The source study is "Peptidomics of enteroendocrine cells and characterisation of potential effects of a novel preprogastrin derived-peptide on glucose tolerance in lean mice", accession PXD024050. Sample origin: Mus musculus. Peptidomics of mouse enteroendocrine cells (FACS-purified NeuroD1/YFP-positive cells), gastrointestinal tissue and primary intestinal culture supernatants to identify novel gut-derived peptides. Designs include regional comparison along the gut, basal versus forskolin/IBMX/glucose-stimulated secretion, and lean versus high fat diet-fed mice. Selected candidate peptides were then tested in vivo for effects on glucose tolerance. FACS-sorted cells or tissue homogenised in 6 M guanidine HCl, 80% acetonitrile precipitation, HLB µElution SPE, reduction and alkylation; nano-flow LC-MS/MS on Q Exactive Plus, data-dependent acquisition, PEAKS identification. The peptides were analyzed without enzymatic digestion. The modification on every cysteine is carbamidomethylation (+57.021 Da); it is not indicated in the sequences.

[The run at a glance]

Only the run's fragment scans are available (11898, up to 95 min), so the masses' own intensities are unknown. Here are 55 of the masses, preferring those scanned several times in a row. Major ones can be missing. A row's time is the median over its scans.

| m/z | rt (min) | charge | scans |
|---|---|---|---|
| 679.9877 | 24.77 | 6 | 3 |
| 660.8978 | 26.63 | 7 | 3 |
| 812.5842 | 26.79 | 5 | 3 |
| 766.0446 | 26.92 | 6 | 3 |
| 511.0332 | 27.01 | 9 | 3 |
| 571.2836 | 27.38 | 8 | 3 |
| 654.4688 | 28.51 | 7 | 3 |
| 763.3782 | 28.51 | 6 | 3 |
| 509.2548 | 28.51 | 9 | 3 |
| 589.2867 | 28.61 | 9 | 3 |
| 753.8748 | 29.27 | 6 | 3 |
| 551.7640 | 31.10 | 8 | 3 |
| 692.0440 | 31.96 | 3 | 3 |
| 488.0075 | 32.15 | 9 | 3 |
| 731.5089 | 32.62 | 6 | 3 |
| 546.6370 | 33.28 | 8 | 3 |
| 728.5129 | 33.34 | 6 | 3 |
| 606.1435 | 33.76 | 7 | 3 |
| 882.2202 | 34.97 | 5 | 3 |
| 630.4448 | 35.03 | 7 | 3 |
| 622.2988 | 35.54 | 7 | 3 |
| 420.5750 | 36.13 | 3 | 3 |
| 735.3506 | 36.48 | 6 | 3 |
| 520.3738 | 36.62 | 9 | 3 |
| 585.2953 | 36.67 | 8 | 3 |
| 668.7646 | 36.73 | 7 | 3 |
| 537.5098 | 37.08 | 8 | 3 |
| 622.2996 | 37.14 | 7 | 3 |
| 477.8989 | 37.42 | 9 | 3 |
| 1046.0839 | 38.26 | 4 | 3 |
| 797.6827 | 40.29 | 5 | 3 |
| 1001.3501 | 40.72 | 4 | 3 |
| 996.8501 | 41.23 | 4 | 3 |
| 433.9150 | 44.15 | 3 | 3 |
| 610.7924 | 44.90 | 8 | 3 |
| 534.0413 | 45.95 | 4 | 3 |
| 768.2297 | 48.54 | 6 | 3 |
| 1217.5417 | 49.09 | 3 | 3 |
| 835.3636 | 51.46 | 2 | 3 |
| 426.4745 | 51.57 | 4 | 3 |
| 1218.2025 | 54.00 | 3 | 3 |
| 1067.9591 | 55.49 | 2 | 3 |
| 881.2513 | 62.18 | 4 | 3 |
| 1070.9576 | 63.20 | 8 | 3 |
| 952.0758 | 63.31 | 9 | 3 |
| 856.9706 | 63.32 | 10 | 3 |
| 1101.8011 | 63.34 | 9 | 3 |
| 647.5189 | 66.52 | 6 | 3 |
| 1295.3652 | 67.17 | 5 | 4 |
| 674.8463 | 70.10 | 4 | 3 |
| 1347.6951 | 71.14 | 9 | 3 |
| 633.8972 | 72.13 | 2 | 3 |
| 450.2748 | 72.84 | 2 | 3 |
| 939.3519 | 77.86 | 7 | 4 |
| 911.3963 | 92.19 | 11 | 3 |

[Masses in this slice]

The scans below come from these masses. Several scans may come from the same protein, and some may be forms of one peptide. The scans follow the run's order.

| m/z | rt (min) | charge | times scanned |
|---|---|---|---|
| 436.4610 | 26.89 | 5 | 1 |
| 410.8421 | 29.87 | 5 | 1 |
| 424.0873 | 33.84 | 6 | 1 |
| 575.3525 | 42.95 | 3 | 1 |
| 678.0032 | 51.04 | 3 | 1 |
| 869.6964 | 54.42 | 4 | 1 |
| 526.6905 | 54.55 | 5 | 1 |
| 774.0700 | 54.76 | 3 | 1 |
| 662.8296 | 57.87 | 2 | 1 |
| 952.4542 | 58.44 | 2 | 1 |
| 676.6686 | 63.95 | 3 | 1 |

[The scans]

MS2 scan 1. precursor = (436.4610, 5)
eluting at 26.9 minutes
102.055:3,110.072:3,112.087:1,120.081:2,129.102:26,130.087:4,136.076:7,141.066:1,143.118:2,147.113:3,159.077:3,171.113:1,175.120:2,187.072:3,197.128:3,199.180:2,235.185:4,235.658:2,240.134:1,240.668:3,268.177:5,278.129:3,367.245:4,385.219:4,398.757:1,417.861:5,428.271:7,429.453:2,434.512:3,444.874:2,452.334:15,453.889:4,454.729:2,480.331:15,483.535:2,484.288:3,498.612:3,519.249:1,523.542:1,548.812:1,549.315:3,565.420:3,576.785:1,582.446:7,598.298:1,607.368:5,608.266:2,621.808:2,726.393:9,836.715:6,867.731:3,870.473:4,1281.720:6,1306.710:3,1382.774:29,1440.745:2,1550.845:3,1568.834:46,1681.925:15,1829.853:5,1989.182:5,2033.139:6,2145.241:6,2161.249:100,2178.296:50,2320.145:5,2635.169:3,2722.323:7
Peptide call: KRVLLGETGKEKLPRYYK
Certainty: 0.90
Peak assignments: 102.055 -> E immonium, 112.087 -> R-NH3 immonium, 129.102 -> y1-H2O, 130.087 -> y1-NH3, 136.076 -> Y immonium, 147.113 -> y1, 240.668 -> b4-NH3 2+, 268.177 -> b2-NH3, 367.245 -> b3-NH3, 398.757 -> b7 2+, 480.331 -> b4-NH3, 484.288 -> y7 2+, 548.812 -> y8 2+, 726.393 -> y5, 1281.720 -> y10, 1382.774 -> y11, 1550.845 -> y13-H2O, 1568.834 -> y13, 1681.925 -> y14, 2033.139 -> y17-NH3

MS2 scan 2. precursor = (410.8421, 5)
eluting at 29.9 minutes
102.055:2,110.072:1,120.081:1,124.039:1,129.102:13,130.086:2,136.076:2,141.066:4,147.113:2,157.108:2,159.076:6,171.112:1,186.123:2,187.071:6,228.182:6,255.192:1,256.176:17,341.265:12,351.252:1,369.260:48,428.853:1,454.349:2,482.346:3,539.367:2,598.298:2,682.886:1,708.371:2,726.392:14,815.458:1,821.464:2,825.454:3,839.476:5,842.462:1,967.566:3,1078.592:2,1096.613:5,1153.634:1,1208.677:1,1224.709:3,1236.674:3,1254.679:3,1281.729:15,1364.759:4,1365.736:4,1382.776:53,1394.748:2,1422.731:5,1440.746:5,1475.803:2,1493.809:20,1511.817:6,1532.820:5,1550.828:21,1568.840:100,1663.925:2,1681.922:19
Relative to scan 1, the neutral mass is about 128.09 Da lighter. Shared peaks include scan 1's y1, y5, y10, y11, y13 and y14.
Peptide call: RVLLGETGKEKLPRYYK
Certainty: 0.99
Peak assignments: 102.055 -> E immonium, 120.081 -> b2-NH3 2+, 129.102 -> y1-H2O, 130.086 -> y1-NH3, 136.076 -> Y immonium, 141.066 -> int. TG-H2O, 147.113 -> y1, 159.076 -> int. TG, 171.112 -> int. LG, 186.123 -> int. GK, 187.071 -> int. GE, 228.182 -> a2, 256.176 -> b2, 341.265 -> a3, 351.252 -> b3-H2O, 369.260 -> b3, 454.349 -> a4, 482.346 -> b4, 539.367 -> b5, 682.886 -> y11-H2O 2+, 726.392 -> y5, 839.476 -> y6, 967.566 -> y7, 1096.613 -> y8, 1224.709 -> y9, 1281.729 -> y10, 1364.759 -> y11-H2O, 1382.776 -> y11, 1493.809 -> y12-H2O, 1511.817 -> y12, 1550.828 -> y13-H2O, 1568.840 -> y13, 1663.925 -> y14-H2O, 1681.922 -> y14

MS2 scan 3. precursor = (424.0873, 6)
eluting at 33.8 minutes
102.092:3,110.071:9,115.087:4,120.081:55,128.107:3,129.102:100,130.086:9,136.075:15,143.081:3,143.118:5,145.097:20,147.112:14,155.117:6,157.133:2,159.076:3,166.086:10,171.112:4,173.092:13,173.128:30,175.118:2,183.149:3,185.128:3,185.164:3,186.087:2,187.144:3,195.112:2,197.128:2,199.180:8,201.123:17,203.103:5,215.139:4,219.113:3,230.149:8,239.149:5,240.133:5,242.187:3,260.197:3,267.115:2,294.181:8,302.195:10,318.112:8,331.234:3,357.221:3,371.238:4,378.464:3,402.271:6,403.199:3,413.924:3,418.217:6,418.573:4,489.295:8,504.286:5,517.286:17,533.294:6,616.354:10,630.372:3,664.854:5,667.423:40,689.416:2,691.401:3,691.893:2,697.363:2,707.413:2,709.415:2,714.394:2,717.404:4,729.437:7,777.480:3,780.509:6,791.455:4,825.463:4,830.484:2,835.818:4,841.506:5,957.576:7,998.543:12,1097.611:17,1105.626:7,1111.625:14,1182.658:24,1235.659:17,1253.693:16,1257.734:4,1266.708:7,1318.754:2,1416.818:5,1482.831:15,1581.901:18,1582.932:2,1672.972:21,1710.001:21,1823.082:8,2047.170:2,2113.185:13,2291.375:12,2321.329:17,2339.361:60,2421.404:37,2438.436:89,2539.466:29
Peptide call: TVRFNVLKVTKAAGTKKQFQKF
Certainty: 0.99
Peak assignments: 115.087 -> int. AA-CO, 120.081 -> F immonium, 143.081 -> int. AA, 159.076 -> int. GT, 166.086 -> y1, 173.128 -> a2, 201.123 -> b2, 230.149 -> int. TK, 242.187 -> int. LK, 294.181 -> y2, 357.221 -> b3, 418.217 -> int. RFN, 418.573 -> y11 3+, 504.286 -> b4, 517.286 -> int. VRFN, 691.401 -> y12 2+, 697.363 -> y5, 717.404 -> b6, 791.455 -> y14 2+, 825.463 -> y6, 830.484 -> b7, 1111.625 -> y9, 1182.658 -> y10, 1253.693 -> y11, 1482.831 -> y13, 1581.901 -> y14, 1710.001 -> y15, 1823.082 -> y16, 2321.329 -> y20-H2O, 2339.361 -> y20, 2421.404 -> y21-NH3, 2438.436 -> y21, 2539.466 -> precursor

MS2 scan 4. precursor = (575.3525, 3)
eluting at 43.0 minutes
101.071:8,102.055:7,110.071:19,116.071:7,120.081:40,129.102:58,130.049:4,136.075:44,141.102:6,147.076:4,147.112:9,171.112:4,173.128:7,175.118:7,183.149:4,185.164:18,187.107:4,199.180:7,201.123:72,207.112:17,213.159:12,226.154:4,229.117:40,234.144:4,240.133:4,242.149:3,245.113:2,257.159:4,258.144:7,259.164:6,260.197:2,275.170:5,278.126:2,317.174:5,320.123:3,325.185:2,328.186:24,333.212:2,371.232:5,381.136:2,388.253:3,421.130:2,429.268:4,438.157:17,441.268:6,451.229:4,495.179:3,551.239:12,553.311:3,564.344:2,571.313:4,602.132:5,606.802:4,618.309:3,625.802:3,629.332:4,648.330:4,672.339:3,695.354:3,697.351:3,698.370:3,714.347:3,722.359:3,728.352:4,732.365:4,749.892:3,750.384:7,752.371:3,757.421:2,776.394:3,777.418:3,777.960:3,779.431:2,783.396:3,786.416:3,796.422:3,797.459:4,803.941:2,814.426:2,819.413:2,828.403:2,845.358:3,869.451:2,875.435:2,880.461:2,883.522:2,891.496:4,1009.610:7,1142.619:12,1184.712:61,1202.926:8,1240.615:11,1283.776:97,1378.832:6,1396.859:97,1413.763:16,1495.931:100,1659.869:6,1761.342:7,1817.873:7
Peptide call: DIVLVGGSTRIPKIQK
Certainty: 0.99
Peak assignments: 101.071 -> Q immonium, 129.102 -> y1-H2O, 147.112 -> y1, 185.164 -> int. IV-CO, 201.123 -> a2, 213.159 -> int. IV, 226.154 -> int. PK, 229.117 -> b2, 242.149 -> int. IQ, 257.159 -> y2-H2O, 258.144 -> y2-NH3, 275.170 -> y2, 328.186 -> b3, 371.232 -> y3-NH3, 388.253 -> y3, 441.268 -> b4, 564.344 -> y10 2+, 1184.712 -> y11, 1283.776 -> y12, 1396.859 -> y13, 1495.931 -> y14

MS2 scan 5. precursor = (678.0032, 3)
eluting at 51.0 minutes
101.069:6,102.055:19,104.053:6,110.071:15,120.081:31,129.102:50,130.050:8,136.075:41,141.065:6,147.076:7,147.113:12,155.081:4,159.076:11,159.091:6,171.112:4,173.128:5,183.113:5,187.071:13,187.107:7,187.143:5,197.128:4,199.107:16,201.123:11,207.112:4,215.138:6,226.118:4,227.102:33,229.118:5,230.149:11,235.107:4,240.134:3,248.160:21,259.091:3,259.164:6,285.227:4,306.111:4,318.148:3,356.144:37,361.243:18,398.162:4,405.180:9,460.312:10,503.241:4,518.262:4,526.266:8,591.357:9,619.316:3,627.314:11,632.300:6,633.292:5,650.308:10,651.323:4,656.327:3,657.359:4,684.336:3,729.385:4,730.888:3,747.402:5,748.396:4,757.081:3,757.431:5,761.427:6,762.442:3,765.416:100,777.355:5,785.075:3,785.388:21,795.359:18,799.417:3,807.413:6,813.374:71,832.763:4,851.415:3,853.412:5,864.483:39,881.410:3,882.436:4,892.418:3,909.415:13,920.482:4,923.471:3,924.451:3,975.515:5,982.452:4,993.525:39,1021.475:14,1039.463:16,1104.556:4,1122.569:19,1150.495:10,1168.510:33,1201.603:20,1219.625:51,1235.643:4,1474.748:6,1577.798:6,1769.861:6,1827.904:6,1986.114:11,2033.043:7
Peptide call: GETKSFYPEEVSSMVLTK
Certainty: 0.99
Peak assignments: 102.055 -> E immonium, 104.053 -> M immonium, 120.081 -> F immonium, 129.102 -> y1-H2O, 136.075 -> Y immonium, 147.113 -> y1, 159.076 -> a2, 187.071 -> b2, 187.107 -> int. VS, 187.143 -> int. LT-CO, 197.128 -> int. LT-H2O, 199.107 -> int. PE-CO, 201.123 -> int. EV-CO, 207.112 -> int. SF-CO, 215.138 -> int. LT, 227.102 -> int. PE, 229.118 -> int. EV, 230.149 -> y2-H2O, 235.107 -> int. SF, 248.160 -> y2, 259.091 -> int. EE, 306.111 -> int. SSM, 318.148 -> int. SMV, 356.144 -> int. PEE, 361.243 -> y3, 405.180 -> int. VSSM, 460.312 -> y4, 503.241 -> b5, 526.266 -> int. KSFY, 591.357 -> y5, 632.300 -> b6-H2O, 633.292 -> b6-NH3, 650.308 -> b6, 747.402 -> y7-H2O, 748.396 -> y7-NH3, 765.416 -> y7, 795.359 -> b7-H2O, 813.374 -> b7, 864.483 -> y8, 892.418 -> b8-H2O, 923.471 -> y16 2+, 975.515 -> y9-H2O, 993.525 -> y9, 1039.463 -> b9, 1104.556 -> y10-H2O, 1122.569 -> y10, 1150.495 -> b10-H2O, 1168.510 -> b10, 1201.603 -> y11-H2O, 1219.625 -> y11, 1827.904 -> y16-H2O

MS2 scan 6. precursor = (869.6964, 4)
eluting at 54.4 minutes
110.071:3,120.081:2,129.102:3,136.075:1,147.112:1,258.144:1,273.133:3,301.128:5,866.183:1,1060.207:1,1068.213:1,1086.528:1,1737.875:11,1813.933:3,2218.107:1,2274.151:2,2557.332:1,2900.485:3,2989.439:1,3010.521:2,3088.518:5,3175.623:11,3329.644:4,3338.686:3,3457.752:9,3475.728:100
Peptide call: no peptide assigned

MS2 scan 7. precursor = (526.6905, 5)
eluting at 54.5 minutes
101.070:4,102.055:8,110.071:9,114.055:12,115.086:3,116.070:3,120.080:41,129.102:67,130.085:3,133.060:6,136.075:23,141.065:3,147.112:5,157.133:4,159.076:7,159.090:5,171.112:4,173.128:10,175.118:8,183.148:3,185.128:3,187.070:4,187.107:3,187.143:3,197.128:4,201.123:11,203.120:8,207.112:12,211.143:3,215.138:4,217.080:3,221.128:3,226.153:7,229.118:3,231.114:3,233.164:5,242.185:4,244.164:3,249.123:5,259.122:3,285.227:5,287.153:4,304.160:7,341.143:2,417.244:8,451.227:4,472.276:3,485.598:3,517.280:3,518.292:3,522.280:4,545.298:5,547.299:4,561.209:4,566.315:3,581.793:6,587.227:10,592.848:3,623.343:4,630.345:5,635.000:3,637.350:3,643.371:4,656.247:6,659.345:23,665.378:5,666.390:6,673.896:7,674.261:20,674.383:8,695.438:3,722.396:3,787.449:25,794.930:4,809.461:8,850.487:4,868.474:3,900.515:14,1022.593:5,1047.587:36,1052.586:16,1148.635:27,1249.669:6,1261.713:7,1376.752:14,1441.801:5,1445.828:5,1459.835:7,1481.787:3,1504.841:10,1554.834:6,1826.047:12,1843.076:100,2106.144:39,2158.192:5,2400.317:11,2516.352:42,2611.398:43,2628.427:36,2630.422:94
Peptide call: [Acetyl]-ADDKDSLPKLKDLTFLKNQLER
Certainty: 0.98
Peak assignments: 101.070 -> Q immonium, 102.055 -> E immonium, 114.055 -> b1, 120.080 -> F immonium, 173.128 -> int. SL-CO, 175.118 -> y1, 183.148 -> int. LP-CO, 187.143 -> int. LT-CO, 197.128 -> int. LT-H2O, 201.123 -> int. SL, 211.143 -> int. LP, 215.138 -> int. LT, 221.128 -> int. TF-CO, 226.153 -> int. PK, 229.118 -> int. DL, 242.185 -> int. KL, 249.123 -> int. TF, 304.160 -> y2, 417.244 -> y3, 545.298 -> y4, 566.315 -> y9-NH3 2+, 587.227 -> b5, 656.247 -> b6-H2O, 659.345 -> y5, 674.261 -> b6, 695.438 -> int. PKLKDL, 787.449 -> y6, 809.461 -> y13 2+, 900.515 -> y7, 1047.587 -> y8, 1148.635 -> y9, 1249.669 -> y21-H2O 2+, 1261.713 -> y10, 1376.752 -> y11, 1481.787 -> b13, 1504.841 -> y12, 1826.047 -> y15-NH3, 1843.076 -> y15, 2158.192 -> y18, 2516.352 -> y21

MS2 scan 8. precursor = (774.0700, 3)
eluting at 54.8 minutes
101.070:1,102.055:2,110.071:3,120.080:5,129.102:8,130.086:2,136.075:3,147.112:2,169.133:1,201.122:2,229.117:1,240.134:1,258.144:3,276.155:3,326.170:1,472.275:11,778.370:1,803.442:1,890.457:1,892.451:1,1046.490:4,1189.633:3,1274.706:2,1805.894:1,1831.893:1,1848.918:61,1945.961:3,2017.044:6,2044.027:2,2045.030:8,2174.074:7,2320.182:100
Peptide call: ARFEELNADLFRGTLDPVEK
Certainty: 0.90
Peak assignments: 102.055 -> E immonium, 120.080 -> F immonium, 129.102 -> y1-H2O, 130.086 -> y1-NH3, 147.112 -> y1, 201.122 -> int. DL-CO, 229.117 -> int. DL, 258.144 -> y2-H2O, 276.155 -> y2, 326.170 -> int. LDP, 472.275 -> y4, 1046.490 -> b9, 1274.706 -> y11, 1831.893 -> b16-NH3, 1848.918 -> b16, 1945.961 -> b17, 2017.044 -> a18, 2045.030 -> b18, 2174.074 -> b19, 2320.182 -> precursor

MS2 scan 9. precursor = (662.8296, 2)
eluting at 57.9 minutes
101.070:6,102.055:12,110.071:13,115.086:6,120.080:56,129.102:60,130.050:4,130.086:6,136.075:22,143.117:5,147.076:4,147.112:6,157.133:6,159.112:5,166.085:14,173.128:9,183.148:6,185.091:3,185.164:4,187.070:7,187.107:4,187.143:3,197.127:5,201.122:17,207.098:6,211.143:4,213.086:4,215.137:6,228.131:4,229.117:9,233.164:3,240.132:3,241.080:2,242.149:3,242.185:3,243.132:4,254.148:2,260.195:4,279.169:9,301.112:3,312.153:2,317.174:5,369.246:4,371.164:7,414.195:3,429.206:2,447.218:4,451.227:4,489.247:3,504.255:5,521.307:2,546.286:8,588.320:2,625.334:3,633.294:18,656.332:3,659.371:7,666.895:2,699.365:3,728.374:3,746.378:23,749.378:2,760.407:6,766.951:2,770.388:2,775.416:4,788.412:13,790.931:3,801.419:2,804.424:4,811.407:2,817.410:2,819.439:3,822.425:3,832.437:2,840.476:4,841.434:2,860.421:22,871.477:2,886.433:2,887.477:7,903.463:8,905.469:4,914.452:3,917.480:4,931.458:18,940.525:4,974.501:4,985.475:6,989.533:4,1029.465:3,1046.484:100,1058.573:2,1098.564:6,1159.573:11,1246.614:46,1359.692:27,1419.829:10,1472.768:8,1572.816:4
Peptide call: ARFEELNADLF
Certainty: 0.98
Peak assignments: 102.055 -> E immonium, 120.080 -> F immonium, 166.085 -> y1, 279.169 -> y2, 301.112 -> int. NAD, 414.195 -> int. LNAD, 447.218 -> y4-H2O, 504.255 -> b4, 633.294 -> b5, 728.374 -> b6-H2O, 746.378 -> b6, 860.421 -> b7, 903.463 -> a8, 931.458 -> b8, 1029.465 -> b9-NH3, 1046.484 -> b9, 1159.573 -> b10

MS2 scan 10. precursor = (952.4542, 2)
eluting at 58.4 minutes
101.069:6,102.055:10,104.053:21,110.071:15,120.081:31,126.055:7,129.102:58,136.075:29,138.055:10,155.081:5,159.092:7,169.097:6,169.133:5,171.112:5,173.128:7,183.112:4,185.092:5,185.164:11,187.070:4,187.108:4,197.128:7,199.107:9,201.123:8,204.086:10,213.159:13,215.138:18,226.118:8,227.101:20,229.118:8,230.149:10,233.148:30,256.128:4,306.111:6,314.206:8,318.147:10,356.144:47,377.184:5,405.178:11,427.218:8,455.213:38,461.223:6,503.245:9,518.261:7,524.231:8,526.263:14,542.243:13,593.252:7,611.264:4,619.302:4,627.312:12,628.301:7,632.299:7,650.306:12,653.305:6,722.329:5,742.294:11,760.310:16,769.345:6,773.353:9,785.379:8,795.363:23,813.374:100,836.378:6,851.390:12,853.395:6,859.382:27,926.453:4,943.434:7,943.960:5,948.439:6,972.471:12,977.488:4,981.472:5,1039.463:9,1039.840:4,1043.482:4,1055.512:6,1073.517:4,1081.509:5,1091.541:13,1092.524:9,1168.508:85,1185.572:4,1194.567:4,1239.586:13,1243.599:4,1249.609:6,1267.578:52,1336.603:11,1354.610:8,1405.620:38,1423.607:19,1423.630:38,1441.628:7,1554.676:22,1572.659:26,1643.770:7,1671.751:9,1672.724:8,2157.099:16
Relative to scan 5, the neutral mass is about 128.09 Da lighter. Recurring here: that scan's b2, b5, b6, b7, b9 and b10. Moved by the same mass: scan 5's y3 to 233.148 (y2 here).
Peptide call: GETKSFYPEEVSSMVLT
Certainty: 0.99
Peak assignments: 102.055 -> y1-H2O, 104.053 -> M immonium, 120.081 -> F immonium, 136.075 -> Y immonium, 169.097 -> int. VS-H2O, 185.164 -> int. VL-CO, 187.070 -> b2, 187.108 -> int. VS, 199.107 -> int. PE-CO, 201.123 -> int. EV-CO, 213.159 -> int. VL, 215.138 -> y2-H2O, 227.101 -> int. PE, 229.118 -> int. EV, 230.149 -> int. TK, 233.148 -> y2, 306.111 -> int. SSM, 314.206 -> y3-H2O, 318.147 -> int. SMV, 356.144 -> int. PEE, 405.178 -> int. VSSM, 455.213 -> int. PEEV, 503.245 -> b5, 526.263 -> int. KSFY, 542.243 -> int. PEEVS, 632.299 -> b6-H2O, 650.306 -> b6, 785.379 -> a7, 795.363 -> b7-H2O, 813.374 -> b7, 836.378 -> b15 2+, 1039.463 -> b9, 1073.517 -> y10-H2O, 1168.508 -> b10, 1239.586 -> a11, 1267.578 -> b11, 1336.603 -> b12-H2O, 1354.610 -> b12, 1423.630 -> b13-H2O, 1441.628 -> b13, 1554.676 -> b14-H2O, 1671.751 -> b15

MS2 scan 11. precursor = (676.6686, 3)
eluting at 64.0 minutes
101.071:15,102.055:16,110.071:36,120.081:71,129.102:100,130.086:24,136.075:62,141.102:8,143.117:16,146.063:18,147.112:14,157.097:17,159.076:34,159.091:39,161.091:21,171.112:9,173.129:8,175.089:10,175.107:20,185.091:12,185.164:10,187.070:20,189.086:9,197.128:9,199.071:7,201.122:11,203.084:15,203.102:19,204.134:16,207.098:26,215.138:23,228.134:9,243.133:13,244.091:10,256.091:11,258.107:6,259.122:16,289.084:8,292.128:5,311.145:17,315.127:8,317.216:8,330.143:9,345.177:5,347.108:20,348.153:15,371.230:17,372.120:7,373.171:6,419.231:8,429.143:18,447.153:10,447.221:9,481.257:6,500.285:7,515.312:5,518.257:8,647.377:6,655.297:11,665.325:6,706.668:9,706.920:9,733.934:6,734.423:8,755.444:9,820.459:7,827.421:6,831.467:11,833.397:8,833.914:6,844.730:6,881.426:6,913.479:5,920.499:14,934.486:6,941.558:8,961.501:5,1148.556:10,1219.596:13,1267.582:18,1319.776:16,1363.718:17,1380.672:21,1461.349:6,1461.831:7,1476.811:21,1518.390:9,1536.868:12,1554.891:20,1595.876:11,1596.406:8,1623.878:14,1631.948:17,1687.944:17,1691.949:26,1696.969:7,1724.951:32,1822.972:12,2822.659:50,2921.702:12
Peptide call: TTPSYVAFTDTERLIGDAA
Certainty: 0.60
Peak assignments: 102.055 -> E immonium, 120.081 -> F immonium, 136.075 -> Y immonium, 161.091 -> y2, 175.107 -> a2, 185.091 -> b2-H2O, 203.102 -> b2, 258.107 -> y3-H2O, 315.127 -> y4-H2O, 827.421 -> y8-NH3

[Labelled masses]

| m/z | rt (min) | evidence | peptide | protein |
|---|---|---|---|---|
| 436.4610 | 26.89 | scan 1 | KRVLLGETGKEKLPRYYK | Rps11 |
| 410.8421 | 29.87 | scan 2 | RVLLGETGKEKLPRYYK | Rps11 |
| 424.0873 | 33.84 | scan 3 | TVRFNVLKVTKAAGTKKQFQKF | Rps11 |
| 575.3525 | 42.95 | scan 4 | DIVLVGGSTRIPKIQK | Hspa8 |
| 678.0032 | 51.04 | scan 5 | GETKSFYPEEVSSMVLTK | Hspa8 |
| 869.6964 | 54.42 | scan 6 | unassigned | - |
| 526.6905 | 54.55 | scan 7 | [Acetyl]-ADDKDSLPKLKDLTFLKNQLER | Predicted gene, 58354 (A0AAQ4VMW9) |
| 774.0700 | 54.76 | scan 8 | ARFEELNADLFRGTLDPVEK | Hspa8 |
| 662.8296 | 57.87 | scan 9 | ARFEELNADLF | Hspa8 (or a close relative) |
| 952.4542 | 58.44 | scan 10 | GETKSFYPEEVSSMVLT | Hspa8 |
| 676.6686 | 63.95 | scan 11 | TTPSYVAFTDTERLIGDAA (uncertain) | Hspa8 (or a close relative), if the peptide is right |

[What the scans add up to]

- Scans 1, 2 and 3: 3 peptides of Small ribosomal subunit protein uS17 (Rps11, P62281). These scans cover residues 21-38 and 137-158 of its 158 residues.
- Scans 4, 5, 8, 9 and 10: 5 peptides of Heat shock cognate 71 kDa protein (Hspa8, P63017). These scans cover residues 109-126, 300-319 and 333-348 of its 646 residues. 1 of the peptides could also come from a close relative. Scan 11 may belong here too.